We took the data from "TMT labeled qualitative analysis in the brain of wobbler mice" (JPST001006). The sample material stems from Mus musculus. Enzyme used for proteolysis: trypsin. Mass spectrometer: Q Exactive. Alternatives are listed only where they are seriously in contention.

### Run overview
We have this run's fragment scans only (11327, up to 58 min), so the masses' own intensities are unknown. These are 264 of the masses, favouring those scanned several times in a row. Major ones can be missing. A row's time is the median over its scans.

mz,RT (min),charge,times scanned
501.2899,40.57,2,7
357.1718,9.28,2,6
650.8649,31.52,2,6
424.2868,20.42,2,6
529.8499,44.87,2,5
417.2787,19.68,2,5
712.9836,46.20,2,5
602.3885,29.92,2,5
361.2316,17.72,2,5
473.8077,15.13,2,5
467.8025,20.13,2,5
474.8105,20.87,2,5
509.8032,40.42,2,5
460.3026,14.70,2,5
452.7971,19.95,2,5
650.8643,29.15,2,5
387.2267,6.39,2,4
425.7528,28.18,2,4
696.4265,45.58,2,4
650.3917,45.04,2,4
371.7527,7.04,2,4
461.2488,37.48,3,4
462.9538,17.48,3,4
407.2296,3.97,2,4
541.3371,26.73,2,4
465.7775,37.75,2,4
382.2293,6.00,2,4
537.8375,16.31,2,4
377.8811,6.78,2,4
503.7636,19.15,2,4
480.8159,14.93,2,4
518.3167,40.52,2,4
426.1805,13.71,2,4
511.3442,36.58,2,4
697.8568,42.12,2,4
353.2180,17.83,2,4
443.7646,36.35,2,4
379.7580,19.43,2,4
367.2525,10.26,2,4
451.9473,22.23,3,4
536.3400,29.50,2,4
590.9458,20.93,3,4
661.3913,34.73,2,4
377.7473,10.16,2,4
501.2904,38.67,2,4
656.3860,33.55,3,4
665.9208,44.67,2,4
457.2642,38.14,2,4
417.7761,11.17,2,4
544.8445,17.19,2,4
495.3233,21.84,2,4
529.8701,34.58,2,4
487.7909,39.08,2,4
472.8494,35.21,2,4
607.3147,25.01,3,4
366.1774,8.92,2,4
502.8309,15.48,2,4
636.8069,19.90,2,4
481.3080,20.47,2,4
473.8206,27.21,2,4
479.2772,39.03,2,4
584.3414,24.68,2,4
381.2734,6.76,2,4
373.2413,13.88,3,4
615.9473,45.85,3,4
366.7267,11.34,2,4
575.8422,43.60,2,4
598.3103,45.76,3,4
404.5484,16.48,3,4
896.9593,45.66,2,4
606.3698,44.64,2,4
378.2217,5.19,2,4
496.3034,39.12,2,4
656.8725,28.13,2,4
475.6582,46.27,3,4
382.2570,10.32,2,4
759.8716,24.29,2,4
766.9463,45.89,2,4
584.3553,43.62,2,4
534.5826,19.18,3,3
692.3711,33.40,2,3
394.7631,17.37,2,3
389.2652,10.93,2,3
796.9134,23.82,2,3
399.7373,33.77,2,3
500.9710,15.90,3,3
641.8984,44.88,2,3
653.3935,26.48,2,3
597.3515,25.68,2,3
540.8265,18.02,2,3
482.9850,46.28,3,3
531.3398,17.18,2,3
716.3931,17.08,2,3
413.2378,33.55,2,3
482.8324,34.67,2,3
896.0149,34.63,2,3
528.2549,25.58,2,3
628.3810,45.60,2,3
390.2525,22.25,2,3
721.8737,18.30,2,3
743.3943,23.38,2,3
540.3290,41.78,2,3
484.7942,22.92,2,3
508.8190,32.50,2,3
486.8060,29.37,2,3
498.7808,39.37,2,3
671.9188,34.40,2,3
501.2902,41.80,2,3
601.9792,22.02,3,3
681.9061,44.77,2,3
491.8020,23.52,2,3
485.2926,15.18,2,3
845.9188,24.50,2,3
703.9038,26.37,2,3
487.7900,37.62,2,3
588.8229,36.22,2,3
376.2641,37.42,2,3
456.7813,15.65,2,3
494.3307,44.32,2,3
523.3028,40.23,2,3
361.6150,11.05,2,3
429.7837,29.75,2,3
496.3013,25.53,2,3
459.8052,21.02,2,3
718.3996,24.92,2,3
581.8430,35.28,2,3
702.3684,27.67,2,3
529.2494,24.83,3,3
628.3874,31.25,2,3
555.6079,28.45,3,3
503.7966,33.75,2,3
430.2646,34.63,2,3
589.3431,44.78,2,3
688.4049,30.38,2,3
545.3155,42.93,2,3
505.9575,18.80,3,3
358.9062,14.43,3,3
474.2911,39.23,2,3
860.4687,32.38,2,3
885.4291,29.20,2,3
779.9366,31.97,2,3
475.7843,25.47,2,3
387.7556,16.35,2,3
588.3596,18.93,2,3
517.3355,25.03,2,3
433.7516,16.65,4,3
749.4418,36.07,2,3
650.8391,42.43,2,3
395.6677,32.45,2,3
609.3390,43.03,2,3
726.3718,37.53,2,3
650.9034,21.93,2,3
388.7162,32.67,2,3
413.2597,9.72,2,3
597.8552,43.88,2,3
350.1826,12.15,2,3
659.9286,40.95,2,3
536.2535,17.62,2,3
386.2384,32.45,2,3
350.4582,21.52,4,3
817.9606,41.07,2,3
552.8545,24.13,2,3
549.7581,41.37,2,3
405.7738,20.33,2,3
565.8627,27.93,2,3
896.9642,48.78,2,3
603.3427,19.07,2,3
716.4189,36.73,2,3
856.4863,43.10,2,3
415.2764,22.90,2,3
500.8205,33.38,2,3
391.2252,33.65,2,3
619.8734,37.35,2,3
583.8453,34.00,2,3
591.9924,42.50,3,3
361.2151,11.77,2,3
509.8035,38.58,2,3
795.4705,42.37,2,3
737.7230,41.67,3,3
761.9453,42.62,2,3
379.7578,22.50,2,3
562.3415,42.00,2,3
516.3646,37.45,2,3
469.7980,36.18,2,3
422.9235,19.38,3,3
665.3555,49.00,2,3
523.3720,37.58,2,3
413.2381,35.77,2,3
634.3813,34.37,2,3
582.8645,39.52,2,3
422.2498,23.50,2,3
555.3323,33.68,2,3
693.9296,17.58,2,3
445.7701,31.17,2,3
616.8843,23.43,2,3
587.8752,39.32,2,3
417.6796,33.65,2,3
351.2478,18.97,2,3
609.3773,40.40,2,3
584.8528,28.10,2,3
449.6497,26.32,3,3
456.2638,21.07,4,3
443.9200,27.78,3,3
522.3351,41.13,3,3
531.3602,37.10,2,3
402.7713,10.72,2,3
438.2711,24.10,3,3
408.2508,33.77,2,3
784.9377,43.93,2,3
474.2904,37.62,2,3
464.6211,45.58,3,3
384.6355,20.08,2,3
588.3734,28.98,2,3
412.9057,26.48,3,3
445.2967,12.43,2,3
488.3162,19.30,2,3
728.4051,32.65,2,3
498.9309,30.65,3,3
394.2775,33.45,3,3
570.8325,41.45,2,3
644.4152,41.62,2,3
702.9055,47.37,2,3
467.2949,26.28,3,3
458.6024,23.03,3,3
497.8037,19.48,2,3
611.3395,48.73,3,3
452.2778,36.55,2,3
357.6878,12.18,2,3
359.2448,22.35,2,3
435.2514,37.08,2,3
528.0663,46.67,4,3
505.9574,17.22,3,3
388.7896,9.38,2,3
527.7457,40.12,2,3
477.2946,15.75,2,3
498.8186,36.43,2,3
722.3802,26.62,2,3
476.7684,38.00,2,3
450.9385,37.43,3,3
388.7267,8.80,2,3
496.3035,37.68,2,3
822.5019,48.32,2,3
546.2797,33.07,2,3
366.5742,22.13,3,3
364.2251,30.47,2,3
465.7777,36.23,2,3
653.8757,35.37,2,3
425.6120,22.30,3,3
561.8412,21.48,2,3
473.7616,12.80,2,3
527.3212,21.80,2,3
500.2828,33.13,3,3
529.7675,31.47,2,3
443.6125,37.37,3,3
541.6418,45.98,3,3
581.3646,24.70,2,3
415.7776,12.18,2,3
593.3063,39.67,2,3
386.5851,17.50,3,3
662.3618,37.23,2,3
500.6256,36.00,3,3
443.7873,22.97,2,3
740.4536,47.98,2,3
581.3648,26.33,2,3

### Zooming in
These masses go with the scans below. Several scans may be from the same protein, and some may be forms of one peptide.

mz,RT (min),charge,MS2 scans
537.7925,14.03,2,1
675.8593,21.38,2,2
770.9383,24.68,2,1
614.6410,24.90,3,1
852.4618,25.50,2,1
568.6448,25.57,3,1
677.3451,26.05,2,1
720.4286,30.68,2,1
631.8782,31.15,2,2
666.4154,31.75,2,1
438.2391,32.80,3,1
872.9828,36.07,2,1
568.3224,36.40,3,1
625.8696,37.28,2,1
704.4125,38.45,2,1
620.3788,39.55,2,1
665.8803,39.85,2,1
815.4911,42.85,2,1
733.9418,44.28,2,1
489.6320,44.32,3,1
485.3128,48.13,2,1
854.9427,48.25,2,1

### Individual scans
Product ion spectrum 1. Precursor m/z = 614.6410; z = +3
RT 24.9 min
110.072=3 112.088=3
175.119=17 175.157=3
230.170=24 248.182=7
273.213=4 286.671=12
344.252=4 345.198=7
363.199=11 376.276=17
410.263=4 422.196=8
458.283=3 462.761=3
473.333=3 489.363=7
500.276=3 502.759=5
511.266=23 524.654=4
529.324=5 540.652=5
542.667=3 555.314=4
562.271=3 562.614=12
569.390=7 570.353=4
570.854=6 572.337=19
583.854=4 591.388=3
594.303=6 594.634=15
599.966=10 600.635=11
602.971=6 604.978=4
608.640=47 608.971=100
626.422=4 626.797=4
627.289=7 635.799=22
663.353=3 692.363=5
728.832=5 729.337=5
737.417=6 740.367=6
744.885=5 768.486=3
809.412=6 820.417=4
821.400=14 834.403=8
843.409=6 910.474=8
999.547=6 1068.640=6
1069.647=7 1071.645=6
Candidate peptides: no peptide assigned

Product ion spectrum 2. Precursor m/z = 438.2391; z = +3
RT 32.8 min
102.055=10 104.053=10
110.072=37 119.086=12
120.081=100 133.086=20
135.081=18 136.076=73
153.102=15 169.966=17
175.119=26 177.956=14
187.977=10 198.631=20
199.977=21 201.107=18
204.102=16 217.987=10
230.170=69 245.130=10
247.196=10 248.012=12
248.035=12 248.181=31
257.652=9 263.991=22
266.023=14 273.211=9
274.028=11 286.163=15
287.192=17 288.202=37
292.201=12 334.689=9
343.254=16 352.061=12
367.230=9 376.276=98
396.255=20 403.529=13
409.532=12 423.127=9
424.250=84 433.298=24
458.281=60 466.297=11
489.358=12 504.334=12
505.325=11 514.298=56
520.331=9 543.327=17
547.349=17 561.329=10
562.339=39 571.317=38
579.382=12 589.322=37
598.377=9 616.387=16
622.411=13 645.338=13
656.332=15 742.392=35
Candidate peptides: {"(+229.16)-GHFPMPELR": "99%"}
Protein: Integrin alpha-1 (Itga1, Q3V3R4)
Peaks accounted for:
y(1) +R	175.119
y(2) +L	288.202
y(4) +PE	514.298
y(4)²⁺	257.652
y(5) +M	645.338
y(6) +P	742.392
b(1) +(+229.16)-G	287.192
b(2) +H	424.250
b(3) +F	571.317
b(3)²⁺	286.163
b(4)²⁺ +P	334.689
a(2)	396.255
a(3)	543.327
imm(E)	102.055
imm(M)	104.053
imm(H)	110.072
imm(F)	120.081
intact tag	230.170

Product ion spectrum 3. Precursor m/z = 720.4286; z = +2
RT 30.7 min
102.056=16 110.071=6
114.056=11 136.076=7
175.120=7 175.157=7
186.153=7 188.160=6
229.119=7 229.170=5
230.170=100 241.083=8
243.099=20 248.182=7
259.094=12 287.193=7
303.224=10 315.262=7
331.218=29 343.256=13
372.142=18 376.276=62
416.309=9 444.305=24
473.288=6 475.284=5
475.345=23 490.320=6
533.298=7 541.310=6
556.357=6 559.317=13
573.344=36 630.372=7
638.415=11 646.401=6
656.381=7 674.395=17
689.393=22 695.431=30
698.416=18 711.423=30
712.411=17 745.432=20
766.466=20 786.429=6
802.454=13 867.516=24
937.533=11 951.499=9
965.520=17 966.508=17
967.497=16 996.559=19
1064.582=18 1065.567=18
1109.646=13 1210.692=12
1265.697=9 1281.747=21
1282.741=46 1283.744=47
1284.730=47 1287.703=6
Candidate peptides: {"(+229.16)-TLETAGYVK(+229.16)": "99%"}
Protein: Janus kinase and microtubule-interacting protein 3 (Jakmip3, Q5DTN8)
Peaks accounted for:
y(1) +K(+229.16)	376.276
y(2) +V	475.345
y(3) +Y	638.415
y(4) +G	695.431
y(5) +A	766.466
y(6) +T	867.516
y(7) +E	996.559
y(8) +L	1109.646
b(1) +(+229.16)-T	331.218
b(2) +L	444.305
b(3) +E	573.344
b(4) +T	674.395
b(5) +A	745.432
b(6) +G	802.454
b(7) +Y	965.520
b(8) +V	1064.582
b(4)-H2O	656.381
a(1)	303.224
a(2)	416.309
a(4)	646.401
prec-H2O²⁺	711.423
imm(E)	102.056
imm(Y)	136.076
intact tag	230.170

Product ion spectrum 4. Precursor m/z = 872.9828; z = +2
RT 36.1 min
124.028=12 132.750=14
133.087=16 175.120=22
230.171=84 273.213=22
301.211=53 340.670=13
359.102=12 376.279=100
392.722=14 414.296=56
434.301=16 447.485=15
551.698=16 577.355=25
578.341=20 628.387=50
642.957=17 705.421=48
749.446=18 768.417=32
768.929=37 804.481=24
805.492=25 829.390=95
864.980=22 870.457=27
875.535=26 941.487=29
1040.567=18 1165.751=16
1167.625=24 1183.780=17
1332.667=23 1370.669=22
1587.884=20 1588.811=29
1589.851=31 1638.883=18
Candidate peptides: {"(+229.16)-ALYQVAYESDK(+229.16)": "99%"}
Protein: Prenylcysteine oxidase 1-like (Pcyox1l, Q8C7K6)
Peaks accounted for:
y(1) +K(+229.16)	376.279
y(3) +SD	578.341
y(5) +YE	870.457
y(6) +A	941.487
y(7) +V	1040.567
b(1) +(+229.16)-A	301.211
b(2) +L	414.296
b(3) +Y	577.355
b(4) +Q	705.421
b(5) +V	804.481
b(6) +A	875.535
b(8) +YE	1167.625
a(1)	273.213
intact tag	230.171

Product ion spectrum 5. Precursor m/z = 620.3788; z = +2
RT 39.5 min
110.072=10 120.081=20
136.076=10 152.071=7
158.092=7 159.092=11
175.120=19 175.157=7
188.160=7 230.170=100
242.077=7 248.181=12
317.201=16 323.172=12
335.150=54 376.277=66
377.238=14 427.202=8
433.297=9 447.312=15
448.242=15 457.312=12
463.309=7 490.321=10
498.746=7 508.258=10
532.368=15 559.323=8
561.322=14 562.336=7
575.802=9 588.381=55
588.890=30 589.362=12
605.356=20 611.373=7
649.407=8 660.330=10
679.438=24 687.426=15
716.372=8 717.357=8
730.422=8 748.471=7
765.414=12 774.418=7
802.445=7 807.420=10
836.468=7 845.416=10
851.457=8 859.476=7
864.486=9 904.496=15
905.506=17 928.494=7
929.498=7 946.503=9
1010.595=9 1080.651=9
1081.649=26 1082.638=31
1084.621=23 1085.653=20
Candidate peptides: {"(+229.16)-SMIFGVK(+229.16)": "99%"}
Protein: Kinase suppressor of Ras 1 (Ksr1, Q61097)
Peaks accounted for:
y(1) +K(+229.16)	376.277
y(3) +GV	532.368
y(4) +F	679.438
b(1) +(+229.16)-S	317.201
b(2) +M	448.242
b(3) +I	561.322
b(5) +FG	765.414
b(6) +V	864.486
prec-H2O²⁺	611.373
imm(F)	120.081
intact tag	230.170

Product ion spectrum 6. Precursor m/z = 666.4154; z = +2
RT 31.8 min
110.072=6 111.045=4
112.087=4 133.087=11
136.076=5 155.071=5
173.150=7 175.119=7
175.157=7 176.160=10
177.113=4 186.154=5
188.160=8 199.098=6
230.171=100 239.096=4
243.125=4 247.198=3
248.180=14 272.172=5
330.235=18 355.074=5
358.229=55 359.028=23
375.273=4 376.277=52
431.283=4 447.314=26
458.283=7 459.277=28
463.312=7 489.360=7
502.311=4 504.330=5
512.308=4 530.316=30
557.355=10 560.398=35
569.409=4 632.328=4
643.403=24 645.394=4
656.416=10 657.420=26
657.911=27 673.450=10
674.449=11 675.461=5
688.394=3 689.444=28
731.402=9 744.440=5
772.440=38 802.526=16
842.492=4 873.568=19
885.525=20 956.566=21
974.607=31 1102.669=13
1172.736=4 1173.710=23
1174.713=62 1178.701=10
Candidate peptides: {"(+229.16)-QTALELAK(+229.16)": "99%"}
Protein: Retinol dehydrogenase 13 (Rdh13, Q8CEE7)
Peaks accounted for:
y(1) +K(+229.16)	376.277
y(2) +A	447.314
y(3) +L	560.398
y(4) +E	689.444
y(5) +L	802.526
y(6) +A	873.568
y(7) +T	974.607
b(1) +(+229.16)-Q	358.229
b(2) +T	459.277
b(3) +A	530.316
b(4) +L	643.403
b(5) +E	772.440
b(6) +L	885.525
b(7) +A	956.566
b(3)-H2O	512.308
a(1)	330.235
a(2)	431.283
prec-H2O²⁺	657.420
prec-NH3²⁺	657.911
intact tag	230.171

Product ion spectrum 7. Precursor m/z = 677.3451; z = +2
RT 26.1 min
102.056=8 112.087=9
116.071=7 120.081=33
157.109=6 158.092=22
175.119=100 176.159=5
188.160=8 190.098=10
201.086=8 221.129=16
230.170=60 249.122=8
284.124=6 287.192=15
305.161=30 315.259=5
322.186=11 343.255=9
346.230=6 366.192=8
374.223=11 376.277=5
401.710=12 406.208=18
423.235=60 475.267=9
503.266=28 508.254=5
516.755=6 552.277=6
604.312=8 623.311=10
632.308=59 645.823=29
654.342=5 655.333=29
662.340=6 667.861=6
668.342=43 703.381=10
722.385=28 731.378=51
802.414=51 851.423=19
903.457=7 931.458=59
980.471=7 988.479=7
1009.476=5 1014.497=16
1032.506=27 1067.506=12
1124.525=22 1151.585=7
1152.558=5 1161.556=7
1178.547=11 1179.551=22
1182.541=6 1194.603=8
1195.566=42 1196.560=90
Candidate peptides: {"(+229.16)-GSEEVAETFR": "99%"}
Protein: Branched-chain-amino-acid aminotransferase, cytosolic (Bcat1, P24288)
Peaks accounted for:
y(1) +R	175.119
y(2) +F	322.186
y(3) +T	423.235
y(4) +E	552.277
y(5) +A	623.311
y(6) +V	722.385
y(7) +E	851.423
y(8) +E	980.471
y(9) +S	1067.506
b(1) +(+229.16)-G	287.192
b(2) +S	374.223
b(3) +E	503.266
b(4) +E	632.308
b(5) +V	731.378
b(6) +A	802.414
b(7) +E	931.458
b(8) +T	1032.506
y(1)-H2O	157.109
y(1)-NH3	158.092
y(2)-NH3	305.161
y(3)-NH3	406.208
b(8)-H2O	1014.497
b(9)-H2O	1161.556
a(2)	346.230
a(3)	475.267
a(4)	604.312
a(5)	703.381
a(7)	903.457
prec-H2O²⁺	668.342
internal-AE	201.086
internal-TF-CO	221.129
internal-TF	249.122
imm(E)	102.056
imm(R-NH3)	112.087
imm(F)	120.081
intact tag	230.170

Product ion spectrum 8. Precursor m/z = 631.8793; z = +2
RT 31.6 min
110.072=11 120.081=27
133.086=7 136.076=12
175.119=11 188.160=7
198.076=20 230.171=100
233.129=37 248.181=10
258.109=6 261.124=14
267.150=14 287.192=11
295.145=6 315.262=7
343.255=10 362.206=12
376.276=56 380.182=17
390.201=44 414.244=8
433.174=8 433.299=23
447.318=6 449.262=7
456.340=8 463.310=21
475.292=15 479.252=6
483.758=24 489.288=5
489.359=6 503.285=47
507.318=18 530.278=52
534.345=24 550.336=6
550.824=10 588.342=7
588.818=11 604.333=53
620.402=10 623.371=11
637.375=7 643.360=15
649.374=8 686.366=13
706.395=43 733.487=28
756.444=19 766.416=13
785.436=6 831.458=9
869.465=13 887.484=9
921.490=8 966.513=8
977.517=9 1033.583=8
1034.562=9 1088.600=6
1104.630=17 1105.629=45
Candidate peptides: {"(+229.16)-GQDLIMK(+229.16)": "95%"}
Protein: DnaJ homolog subfamily A member 4 (Dnaja4, Q9JMC3)
Peaks accounted for:
y(1) +K(+229.16)	376.276
y(2) +M	507.318
y(3) +I	620.402
y(4) +L	733.487
b(1) +(+229.16)-G	287.192
b(3) +QD	530.278
b(4) +L	643.360
b(5) +I	756.444
b(6) +M	887.484
prec-NH3²⁺	623.371
intact tag	230.171

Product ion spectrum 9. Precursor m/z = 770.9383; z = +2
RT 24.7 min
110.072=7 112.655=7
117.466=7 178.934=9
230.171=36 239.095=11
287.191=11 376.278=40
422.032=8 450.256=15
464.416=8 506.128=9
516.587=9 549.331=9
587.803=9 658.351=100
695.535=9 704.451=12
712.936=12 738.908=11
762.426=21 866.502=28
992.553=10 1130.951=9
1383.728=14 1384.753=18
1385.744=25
Candidate peptides: {"(+229.16)-GYVNSSSQIK(+229.16)": "80%", "none of these": "20%"}
Protein: WD repeat-containing protein 44 (Wdr44, Q6NVE8), if the peptide is right
Peaks accounted for:
y(1) +K(+229.16)	376.278
y(4) +SQI	704.451
y(7) +NSS	992.553
b(1) +(+229.16)-G	287.191
b(2) +Y	450.256
b(3) +V	549.331
prec-NH3²⁺	762.426
intact tag	230.171

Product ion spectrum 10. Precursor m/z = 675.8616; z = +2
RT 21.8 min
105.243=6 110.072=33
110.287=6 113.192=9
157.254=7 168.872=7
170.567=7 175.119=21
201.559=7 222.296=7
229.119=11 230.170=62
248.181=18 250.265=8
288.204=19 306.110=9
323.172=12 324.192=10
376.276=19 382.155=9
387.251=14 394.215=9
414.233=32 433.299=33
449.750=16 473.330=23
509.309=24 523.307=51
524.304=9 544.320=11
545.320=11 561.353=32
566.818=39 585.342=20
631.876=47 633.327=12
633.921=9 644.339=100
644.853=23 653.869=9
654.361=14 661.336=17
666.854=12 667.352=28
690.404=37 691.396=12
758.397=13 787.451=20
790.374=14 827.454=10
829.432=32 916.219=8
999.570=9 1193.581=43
Candidate peptides: none found

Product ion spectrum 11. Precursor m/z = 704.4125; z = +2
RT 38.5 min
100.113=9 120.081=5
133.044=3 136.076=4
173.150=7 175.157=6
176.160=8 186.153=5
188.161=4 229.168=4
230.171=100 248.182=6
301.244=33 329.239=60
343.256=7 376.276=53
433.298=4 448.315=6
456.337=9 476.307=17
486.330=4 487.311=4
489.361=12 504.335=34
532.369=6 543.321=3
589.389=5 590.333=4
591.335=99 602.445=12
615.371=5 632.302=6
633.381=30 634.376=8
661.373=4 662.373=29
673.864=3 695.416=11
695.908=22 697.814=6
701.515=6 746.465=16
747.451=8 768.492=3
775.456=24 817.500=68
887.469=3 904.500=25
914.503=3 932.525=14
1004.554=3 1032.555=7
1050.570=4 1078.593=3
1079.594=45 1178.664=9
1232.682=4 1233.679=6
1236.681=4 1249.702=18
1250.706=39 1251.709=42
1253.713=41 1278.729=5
Candidate peptides: {"(+229.16)-VFDAIEQK(+229.16)": "99%"}
Protein: Inverted formin-2 (Inf2, Q0GNC1)
Peaks accounted for:
y(1) +K(+229.16)	376.276
y(2) +Q	504.335
y(3) +E	633.381
y(4) +I	746.465
y(5) +A	817.500
y(6) +D	932.525
y(7) +F	1079.594
b(1) +(+229.16)-V	329.239
b(2) +F	476.307
b(3) +D	591.335
b(4) +A	662.373
b(5) +I	775.456
b(6) +E	904.500
b(7) +Q	1032.555
y(2)-NH3	487.311
y(3)-H2O	615.371
a(1)	301.244
a(2)	448.315
a(4)	634.376
prec-H2O²⁺	695.416
prec-NH3²⁺	695.908
imm(F)	120.081
intact tag	230.171

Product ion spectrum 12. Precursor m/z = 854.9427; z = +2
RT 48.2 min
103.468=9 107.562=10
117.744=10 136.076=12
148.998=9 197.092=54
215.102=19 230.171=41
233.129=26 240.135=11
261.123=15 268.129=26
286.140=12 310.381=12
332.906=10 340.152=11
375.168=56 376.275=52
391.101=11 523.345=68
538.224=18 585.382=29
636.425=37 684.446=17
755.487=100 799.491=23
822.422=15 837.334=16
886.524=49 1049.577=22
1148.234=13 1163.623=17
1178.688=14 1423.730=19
Candidate peptides: {"(+42.01)-ATAPYNYSYIFK(+229.16)": "99%"}
Protein: Ras-related protein Rab-14 (Rab14, Q91V41)
Peaks accounted for:
y(1) +K(+229.16)	376.275
y(2) +F	523.345
y(3) +I	636.425
y(4) +Y	799.491
y(5) +S	886.524
y(6) +Y	1049.577
y(7) +N	1163.623
y(9) +PY	1423.730
b(2) +(+42.01)-AT	215.102
b(3) +A	286.140
b(2)-H2O	197.092
b(3)-H2O	268.129
internal-PY-CO	233.129
internal-PY	261.123
internal-PYN	375.168
imm(Y)	136.076
intact tag	230.171

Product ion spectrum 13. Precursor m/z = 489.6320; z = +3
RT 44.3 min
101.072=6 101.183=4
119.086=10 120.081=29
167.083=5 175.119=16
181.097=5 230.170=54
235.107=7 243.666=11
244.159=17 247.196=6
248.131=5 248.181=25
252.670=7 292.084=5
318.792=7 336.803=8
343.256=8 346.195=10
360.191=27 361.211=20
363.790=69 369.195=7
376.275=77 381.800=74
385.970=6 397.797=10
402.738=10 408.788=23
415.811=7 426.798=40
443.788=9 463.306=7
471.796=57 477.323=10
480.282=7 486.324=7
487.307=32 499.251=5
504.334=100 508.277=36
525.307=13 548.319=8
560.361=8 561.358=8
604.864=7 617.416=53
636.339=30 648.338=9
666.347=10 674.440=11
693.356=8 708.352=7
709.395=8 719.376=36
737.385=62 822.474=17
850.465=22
Candidate peptides: {"(+229.16)-MFQTLIQK(+229.16)": "99%"}
Protein: ATP synthase F(0) complex subunit j, mitochondrial (Atp5mj, P56379)
Peaks accounted for:
y(1) +K(+229.16)	376.275
y(2) +Q	504.334
y(2)²⁺	252.670
y(3) +I	617.416
b(1) +(+229.16)-M	361.211
b(2) +F	508.277
b(3) +Q	636.339
b(4) +T	737.385
b(5) +L	850.465
y(2)-H2O	486.324
y(2)-NH3	487.307
y(2)-NH3²⁺	244.159
y(6)-NH3²⁺	471.796
b(4)-H2O	719.376
a(2)	480.282
a(4)	709.395
a(5)	822.474
imm(Q)	101.072
imm(F)	120.081
intact tag	230.170

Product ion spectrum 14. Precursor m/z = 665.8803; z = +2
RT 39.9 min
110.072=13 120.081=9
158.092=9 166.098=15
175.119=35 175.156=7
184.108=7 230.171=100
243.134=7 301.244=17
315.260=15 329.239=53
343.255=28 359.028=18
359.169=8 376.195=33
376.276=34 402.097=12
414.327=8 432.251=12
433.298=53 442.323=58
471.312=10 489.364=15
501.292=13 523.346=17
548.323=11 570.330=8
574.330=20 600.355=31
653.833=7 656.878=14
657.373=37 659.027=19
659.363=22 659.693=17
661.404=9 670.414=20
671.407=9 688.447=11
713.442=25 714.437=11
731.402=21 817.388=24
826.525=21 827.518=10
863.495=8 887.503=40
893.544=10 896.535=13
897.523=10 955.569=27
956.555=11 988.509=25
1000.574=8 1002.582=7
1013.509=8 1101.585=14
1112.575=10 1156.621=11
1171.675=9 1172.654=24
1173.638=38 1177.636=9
Candidate peptides: {"(+229.16)-LQELLESNR": "99%"}
Protein: Bublin coiled-coil protein (Bbln, P58686)
Peaks accounted for:
y(1) +R	175.119
y(3) +SN	376.195
y(6) +LLE	731.402
y(8) +QE	988.509
b(1) +(+229.16)-L	343.255
b(2) +Q	471.312
b(3) +E	600.355
b(4) +L	713.442
b(5) +L	826.525
b(6) +E	955.569
y(1)-NH3	158.092
y(3)-NH3	359.169
a(1)	315.260
prec-H2O²⁺	656.878
prec-NH3²⁺	657.373
intact tag	230.171

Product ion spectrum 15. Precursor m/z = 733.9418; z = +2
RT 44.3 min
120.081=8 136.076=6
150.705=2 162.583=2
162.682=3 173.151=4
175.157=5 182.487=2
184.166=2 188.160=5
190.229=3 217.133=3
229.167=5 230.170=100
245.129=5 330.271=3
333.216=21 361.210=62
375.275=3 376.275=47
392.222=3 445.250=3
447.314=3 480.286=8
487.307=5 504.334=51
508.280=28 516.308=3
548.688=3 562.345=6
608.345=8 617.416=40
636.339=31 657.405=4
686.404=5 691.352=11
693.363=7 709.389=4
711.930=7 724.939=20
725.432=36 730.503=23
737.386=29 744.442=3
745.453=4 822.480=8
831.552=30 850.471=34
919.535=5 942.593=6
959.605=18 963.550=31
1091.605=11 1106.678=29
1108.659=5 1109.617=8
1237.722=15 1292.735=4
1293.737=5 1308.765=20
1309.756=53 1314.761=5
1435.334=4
The same neutral mass as scan 13, in a different charge state and at about the same time. Shared peaks include scan 13's b(1), b(2), b(3), b(4), b(5), y(1), y(2) and y(3).
Candidate peptides: {"(+229.16)-MFQTLIQK(+229.16)": "99%"}
Protein: ATP synthase F(0) complex subunit j, mitochondrial (Atp5mj, P56379)
Peaks accounted for:
y(1) +K(+229.16)	376.275
y(2) +Q	504.334
y(3) +I	617.416
y(4) +L	730.503
y(5) +T	831.552
y(6) +Q	959.605
y(7) +F	1106.678
b(1) +(+229.16)-M	361.210
b(2) +F	508.280
b(3) +Q	636.339
b(4) +T	737.386
b(5) +L	850.471
b(6) +I	963.550
b(7) +Q	1091.605
y(2)-NH3	487.307
y(6)-NH3	942.593
a(1)	333.216
a(2)	480.286
a(3)	608.345
a(4)	709.389
a(5)	822.480
prec-H2O²⁺	724.939
prec-NH3²⁺	725.432
imm(F)	120.081
intact tag	230.170

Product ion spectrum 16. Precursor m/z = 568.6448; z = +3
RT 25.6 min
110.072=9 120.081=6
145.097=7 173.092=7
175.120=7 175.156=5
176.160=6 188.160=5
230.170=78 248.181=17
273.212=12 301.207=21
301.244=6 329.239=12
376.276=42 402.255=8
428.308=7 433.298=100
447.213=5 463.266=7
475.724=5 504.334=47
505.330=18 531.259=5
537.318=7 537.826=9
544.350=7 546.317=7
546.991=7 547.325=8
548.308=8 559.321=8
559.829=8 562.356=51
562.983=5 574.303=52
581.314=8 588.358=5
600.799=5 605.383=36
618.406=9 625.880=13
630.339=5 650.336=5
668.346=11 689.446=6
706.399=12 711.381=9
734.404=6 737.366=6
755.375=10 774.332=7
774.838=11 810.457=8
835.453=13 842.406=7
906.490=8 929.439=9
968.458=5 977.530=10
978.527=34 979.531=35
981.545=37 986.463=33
Candidate peptides: {"(+229.16)-YSTSSSSGLTAGK(+229.16)": "99%"}
Protein: MICOS complex subunit Mic60 (Immt, Q8CAQ8)
Peaks accounted for:
y(1) +K(+229.16)	376.276
y(2) +G	433.298
y(3) +A	504.334
y(4) +T	605.383
b(3) +(+229.16)-YST	581.314
b(4) +S	668.346
b(5) +S	755.375
b(6) +S	842.406
b(7) +S	929.439
b(8) +G	986.463
y(4)-NH3	588.358
b(4)-H2O	650.336
b(5)-H2O	737.366
b(8)-H2O	968.458
intact tag	230.170

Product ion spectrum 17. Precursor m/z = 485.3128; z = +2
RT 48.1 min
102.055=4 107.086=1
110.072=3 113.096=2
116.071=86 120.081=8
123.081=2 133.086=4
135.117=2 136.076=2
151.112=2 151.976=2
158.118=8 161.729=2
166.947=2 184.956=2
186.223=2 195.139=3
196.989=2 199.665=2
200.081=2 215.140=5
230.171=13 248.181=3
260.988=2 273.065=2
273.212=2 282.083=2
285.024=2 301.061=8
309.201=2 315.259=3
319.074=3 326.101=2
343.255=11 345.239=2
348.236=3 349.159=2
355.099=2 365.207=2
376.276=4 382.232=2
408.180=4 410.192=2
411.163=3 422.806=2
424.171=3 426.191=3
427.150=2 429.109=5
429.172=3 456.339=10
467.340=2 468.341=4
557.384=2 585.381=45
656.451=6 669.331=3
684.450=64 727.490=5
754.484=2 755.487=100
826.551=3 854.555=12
Candidate peptides: {"(+229.16)-LLEVAVP": "99%"}
Protein: Unconventional myosin-Ib (Myo1b, P46735) (or a close relative)
Peaks accounted for:
y(1) +P	116.071
y(2) +V	215.140
b(1) +(+229.16)-L	343.255
b(2) +L	456.339
b(3) +E	585.381
b(4) +V	684.450
b(5) +A	755.487
b(6) +V	854.555
a(1)	315.259
a(3)	557.384
a(4)	656.451
a(5)	727.490
imm(E)	102.055
intact tag	230.171

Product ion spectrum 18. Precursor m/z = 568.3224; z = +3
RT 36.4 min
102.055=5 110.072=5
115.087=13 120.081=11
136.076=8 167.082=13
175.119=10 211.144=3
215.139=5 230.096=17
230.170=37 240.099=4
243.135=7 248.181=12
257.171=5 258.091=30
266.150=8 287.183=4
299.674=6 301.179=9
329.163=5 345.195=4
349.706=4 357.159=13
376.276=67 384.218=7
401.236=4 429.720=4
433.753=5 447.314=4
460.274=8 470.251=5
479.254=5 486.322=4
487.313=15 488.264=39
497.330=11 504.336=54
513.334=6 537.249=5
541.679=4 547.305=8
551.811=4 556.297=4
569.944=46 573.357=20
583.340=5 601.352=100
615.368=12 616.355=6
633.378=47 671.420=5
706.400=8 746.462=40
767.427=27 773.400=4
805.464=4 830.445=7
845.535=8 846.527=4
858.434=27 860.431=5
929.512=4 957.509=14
Candidate peptides: {"(+229.16)-GNSLPC(+57.02)VLEQK(+229.16)": "99%"}
Protein: Dematin (Dmtn, Q9WV69)
Peaks accounted for:
y(1) +K(+229.16)	376.276
y(2) +Q	504.336
y(3) +E	633.378
y(4) +L	746.462
y(5) +V	845.535
y(7)²⁺ +PC(+57.02)	551.811
b(2) +(+229.16)-GN	401.236
b(3) +S	488.264
b(4) +L	601.352
b(6) +PC(+57.02)	858.434
b(7) +V	957.509
y(2)-H2O	486.322
y(2)-NH3	487.313
y(3)-H2O	615.368
y(3)-NH3	616.355
b(4)-H2O	583.340
a(3)	460.274
a(4)	573.357
a(6)	830.445
a(7)	929.512
internal-LP	211.144
internal-LE-CO	215.139
internal-PC(+57.02)-CO	230.096
internal-LE	243.135
internal-PC(+57.02)	258.091
internal-PC(+57.02)V	357.159
imm(E)	102.055
intact tag	230.170

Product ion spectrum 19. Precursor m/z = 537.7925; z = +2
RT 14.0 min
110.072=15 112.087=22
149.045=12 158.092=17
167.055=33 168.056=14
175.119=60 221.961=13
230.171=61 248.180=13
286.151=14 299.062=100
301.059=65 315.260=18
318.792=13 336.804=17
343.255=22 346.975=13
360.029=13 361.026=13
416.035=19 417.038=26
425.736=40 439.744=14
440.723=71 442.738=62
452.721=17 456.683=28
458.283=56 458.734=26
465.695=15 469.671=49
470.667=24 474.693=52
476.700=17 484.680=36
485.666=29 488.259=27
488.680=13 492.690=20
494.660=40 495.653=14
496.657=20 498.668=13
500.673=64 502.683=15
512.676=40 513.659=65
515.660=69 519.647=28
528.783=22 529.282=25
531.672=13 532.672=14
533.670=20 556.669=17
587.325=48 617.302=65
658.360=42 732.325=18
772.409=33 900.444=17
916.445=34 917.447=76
Candidate peptides: {"(+229.16)-IDEANQR": "99%"}
Protein: Isoform 2 of Synaptosomal-associated protein 25 (Snap25, P60879-2) (or a close relative)
Peaks accounted for:
y(1) +R	175.119
y(4) +ANQ	488.259
y(5) +E	617.302
y(6) +D	732.325
b(1) +(+229.16)-I	343.255
b(2) +D	458.283
b(3) +E	587.325
b(4) +A	658.360
b(5) +N	772.409
y(1)-NH3	158.092
y(2)-NH3	286.151
a(1)	315.260
prec-H2O²⁺	528.783
prec-NH3²⁺	529.282
imm(R-NH3)	112.087
intact tag	230.171

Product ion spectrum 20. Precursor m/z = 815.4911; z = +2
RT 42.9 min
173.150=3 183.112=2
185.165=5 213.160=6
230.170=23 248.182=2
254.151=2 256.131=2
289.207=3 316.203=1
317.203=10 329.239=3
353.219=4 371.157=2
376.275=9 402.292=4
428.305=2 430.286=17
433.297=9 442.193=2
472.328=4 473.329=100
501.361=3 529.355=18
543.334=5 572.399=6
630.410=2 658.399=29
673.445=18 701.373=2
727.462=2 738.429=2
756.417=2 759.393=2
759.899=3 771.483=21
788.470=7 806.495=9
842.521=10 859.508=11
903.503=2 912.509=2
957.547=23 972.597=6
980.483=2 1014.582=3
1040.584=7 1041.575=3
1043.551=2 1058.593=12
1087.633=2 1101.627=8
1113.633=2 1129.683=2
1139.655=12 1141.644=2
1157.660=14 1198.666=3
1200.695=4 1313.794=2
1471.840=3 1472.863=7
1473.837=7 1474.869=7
Candidate peptides: {"(+229.16)-SLVEIADTVPK(+229.16)": "99%"}
Protein: Importin-5 (Ipo5, Q8BKC5) (or a close relative)
Peaks accounted for:
y(1) +K(+229.16)	376.275
y(2) +P	473.329
y(3) +V	572.399
y(4) +T	673.445
y(5) +D	788.470
y(6) +A	859.508
y(7) +I	972.597
y(8) +E	1101.627
y(9) +V	1200.695
y(10) +L	1313.794
b(1) +(+229.16)-S	317.203
b(2) +L	430.286
b(3) +V	529.355
b(4) +E	658.399
b(5) +I	771.483
b(6) +A	842.521
b(7) +D	957.547
b(8) +T	1058.593
b(9) +V	1157.660
b(8)-H2O	1040.584
b(9)-H2O	1139.655
a(1)	289.207
a(2)	402.292
a(3)	501.361
prec-H2O²⁺	806.495
internal-LV-CO	185.165
internal-LV	213.160
intact tag	230.170

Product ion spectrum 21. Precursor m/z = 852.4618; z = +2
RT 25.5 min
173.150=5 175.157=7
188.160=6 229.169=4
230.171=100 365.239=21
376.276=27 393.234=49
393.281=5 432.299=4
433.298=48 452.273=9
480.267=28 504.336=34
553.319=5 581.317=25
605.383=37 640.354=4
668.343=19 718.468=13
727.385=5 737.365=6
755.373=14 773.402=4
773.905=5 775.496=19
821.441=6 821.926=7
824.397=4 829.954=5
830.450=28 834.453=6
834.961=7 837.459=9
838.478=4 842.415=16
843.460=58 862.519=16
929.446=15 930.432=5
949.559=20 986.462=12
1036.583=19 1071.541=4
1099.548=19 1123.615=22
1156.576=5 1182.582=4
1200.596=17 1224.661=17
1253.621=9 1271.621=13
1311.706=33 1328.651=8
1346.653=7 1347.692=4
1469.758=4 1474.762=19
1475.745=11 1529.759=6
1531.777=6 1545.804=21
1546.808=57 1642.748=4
Same neutral mass as scan 16, in a different charge state and at about the same time. Shared peaks include scan 16's b(5), b(6), b(7), b(8), y(1), y(2), y(3) and y(4).
Candidate peptides: {"(+229.16)-YSTSSSSGLTAGK(+229.16)": "99%"}
Protein: MICOS complex subunit Mic60 (Immt, Q8CAQ8)
Peaks accounted for:
y(1) +K(+229.16)	376.276
y(2) +G	433.298
y(3) +A	504.336
y(4) +T	605.383
y(5) +L	718.468
y(6) +G	775.496
y(7) +S	862.519
y(8) +S	949.559
y(9) +S	1036.583
y(10) +S	1123.615
y(11) +T	1224.661
y(12) +S	1311.706
b(1) +(+229.16)-Y	393.234
b(2) +S	480.267
b(3) +T	581.317
b(4) +S	668.343
b(5) +S	755.373
b(6) +S	842.415
b(7) +S	929.446
b(8) +G	986.462
b(9) +L	1099.548
b(10) +T	1200.596
b(11) +A	1271.621
b(12) +G	1328.651
b(5)-H2O	737.365
b(6)-H2O	824.397
b(10)-H2O	1182.582
b(11)-H2O	1253.621
a(1)	365.239
a(2)	452.273
a(3)	553.319
a(4)	640.354
a(5)	727.385
prec-H2O²⁺	843.460
intact tag	230.171

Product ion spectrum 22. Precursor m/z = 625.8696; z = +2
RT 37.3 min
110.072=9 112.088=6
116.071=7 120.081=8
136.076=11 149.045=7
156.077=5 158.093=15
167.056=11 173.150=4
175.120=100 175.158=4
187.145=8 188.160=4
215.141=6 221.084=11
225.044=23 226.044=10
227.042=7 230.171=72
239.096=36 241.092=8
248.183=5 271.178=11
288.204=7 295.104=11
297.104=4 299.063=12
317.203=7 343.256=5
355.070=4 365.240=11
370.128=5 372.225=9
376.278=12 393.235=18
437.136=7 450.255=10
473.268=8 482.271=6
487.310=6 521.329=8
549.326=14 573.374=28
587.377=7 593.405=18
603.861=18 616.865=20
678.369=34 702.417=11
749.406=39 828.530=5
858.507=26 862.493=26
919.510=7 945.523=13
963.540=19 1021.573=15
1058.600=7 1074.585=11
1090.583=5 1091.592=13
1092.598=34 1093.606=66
Candidate peptides: {"(+229.16)-YGVEALTLR": "99%"}
Protein: GPI-anchor transamidase component GPAA1 (Gpaa1, Q9WTK3)
Peaks accounted for:
y(1) +R	175.120
y(2) +L	288.204
y(5) +ALT	573.374
y(6) +E	702.417
y(8) +GV	858.507
b(1) +(+229.16)-Y	393.235
b(2) +G	450.255
b(3) +V	549.326
b(4) +E	678.369
b(5) +A	749.406
b(6) +L	862.493
b(7) +T	963.540
y(1)-NH3	158.093
y(2)-NH3	271.178
y(3)-NH3	372.225
b(7)-H2O	945.523
a(1)	365.240
a(3)	521.329
prec-H2O²⁺	616.865
internal-LT-CO	187.145
internal-LT	215.141
imm(R-NH3)	112.088
imm(Y)	136.076
intact tag	230.171

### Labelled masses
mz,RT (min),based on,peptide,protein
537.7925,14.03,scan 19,(+229.16)-IDEANQR,Snap25 (or a close relative)
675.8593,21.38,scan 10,unlabelled,-
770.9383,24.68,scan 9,(+229.16)-GYVNSSSQIK(+229.16) (uncertain),"Wdr44, if the peptide is right"
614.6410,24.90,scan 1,unlabelled,-
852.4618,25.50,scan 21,(+229.16)-YSTSSSSGLTAGK(+229.16),Immt
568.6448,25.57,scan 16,(+229.16)-YSTSSSSGLTAGK(+229.16),Immt
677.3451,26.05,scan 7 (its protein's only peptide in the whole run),(+229.16)-GSEEVAETFR,Bcat1 (rests on one peptide)
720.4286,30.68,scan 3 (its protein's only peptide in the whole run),(+229.16)-TLETAGYVK(+229.16),Jakmip3 (rests on one peptide)
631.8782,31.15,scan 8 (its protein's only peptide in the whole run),(+229.16)-GQDLIMK(+229.16),Dnaja4 (rests on one peptide)
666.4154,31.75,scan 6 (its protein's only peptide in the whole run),(+229.16)-QTALELAK(+229.16),Rdh13 (rests on one peptide)
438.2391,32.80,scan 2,(+229.16)-GHFPMPELR,Itga1
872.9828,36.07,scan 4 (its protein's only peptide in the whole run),(+229.16)-ALYQVAYESDK(+229.16),Pcyox1l (rests on one peptide)
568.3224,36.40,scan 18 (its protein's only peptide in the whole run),(+229.16)-GNSLPC(+57.02)VLEQK(+229.16),Dmtn (rests on one peptide)
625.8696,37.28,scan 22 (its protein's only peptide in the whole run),(+229.16)-YGVEALTLR,Gpaa1 (rests on one peptide)
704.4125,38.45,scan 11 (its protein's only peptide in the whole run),(+229.16)-VFDAIEQK(+229.16),Inf2 (rests on one peptide)
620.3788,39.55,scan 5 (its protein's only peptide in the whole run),(+229.16)-SMIFGVK(+229.16),Ksr1 (rests on one peptide)
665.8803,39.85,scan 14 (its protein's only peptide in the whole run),(+229.16)-LQELLESNR,Bbln (rests on one peptide)
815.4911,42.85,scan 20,(+229.16)-SLVEIADTVPK(+229.16),Ipo5 (or a close relative)
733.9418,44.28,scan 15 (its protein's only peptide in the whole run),(+229.16)-MFQTLIQK(+229.16),Atp5mj (rests on one peptide)
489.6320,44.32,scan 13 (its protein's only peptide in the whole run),(+229.16)-MFQTLIQK(+229.16),Atp5mj (rests on one peptide)
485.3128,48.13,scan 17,(+229.16)-LLEVAVP,Myo1b (or a close relative)
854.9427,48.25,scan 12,(+42.01)-ATAPYNYSYIFK(+229.16),Rab14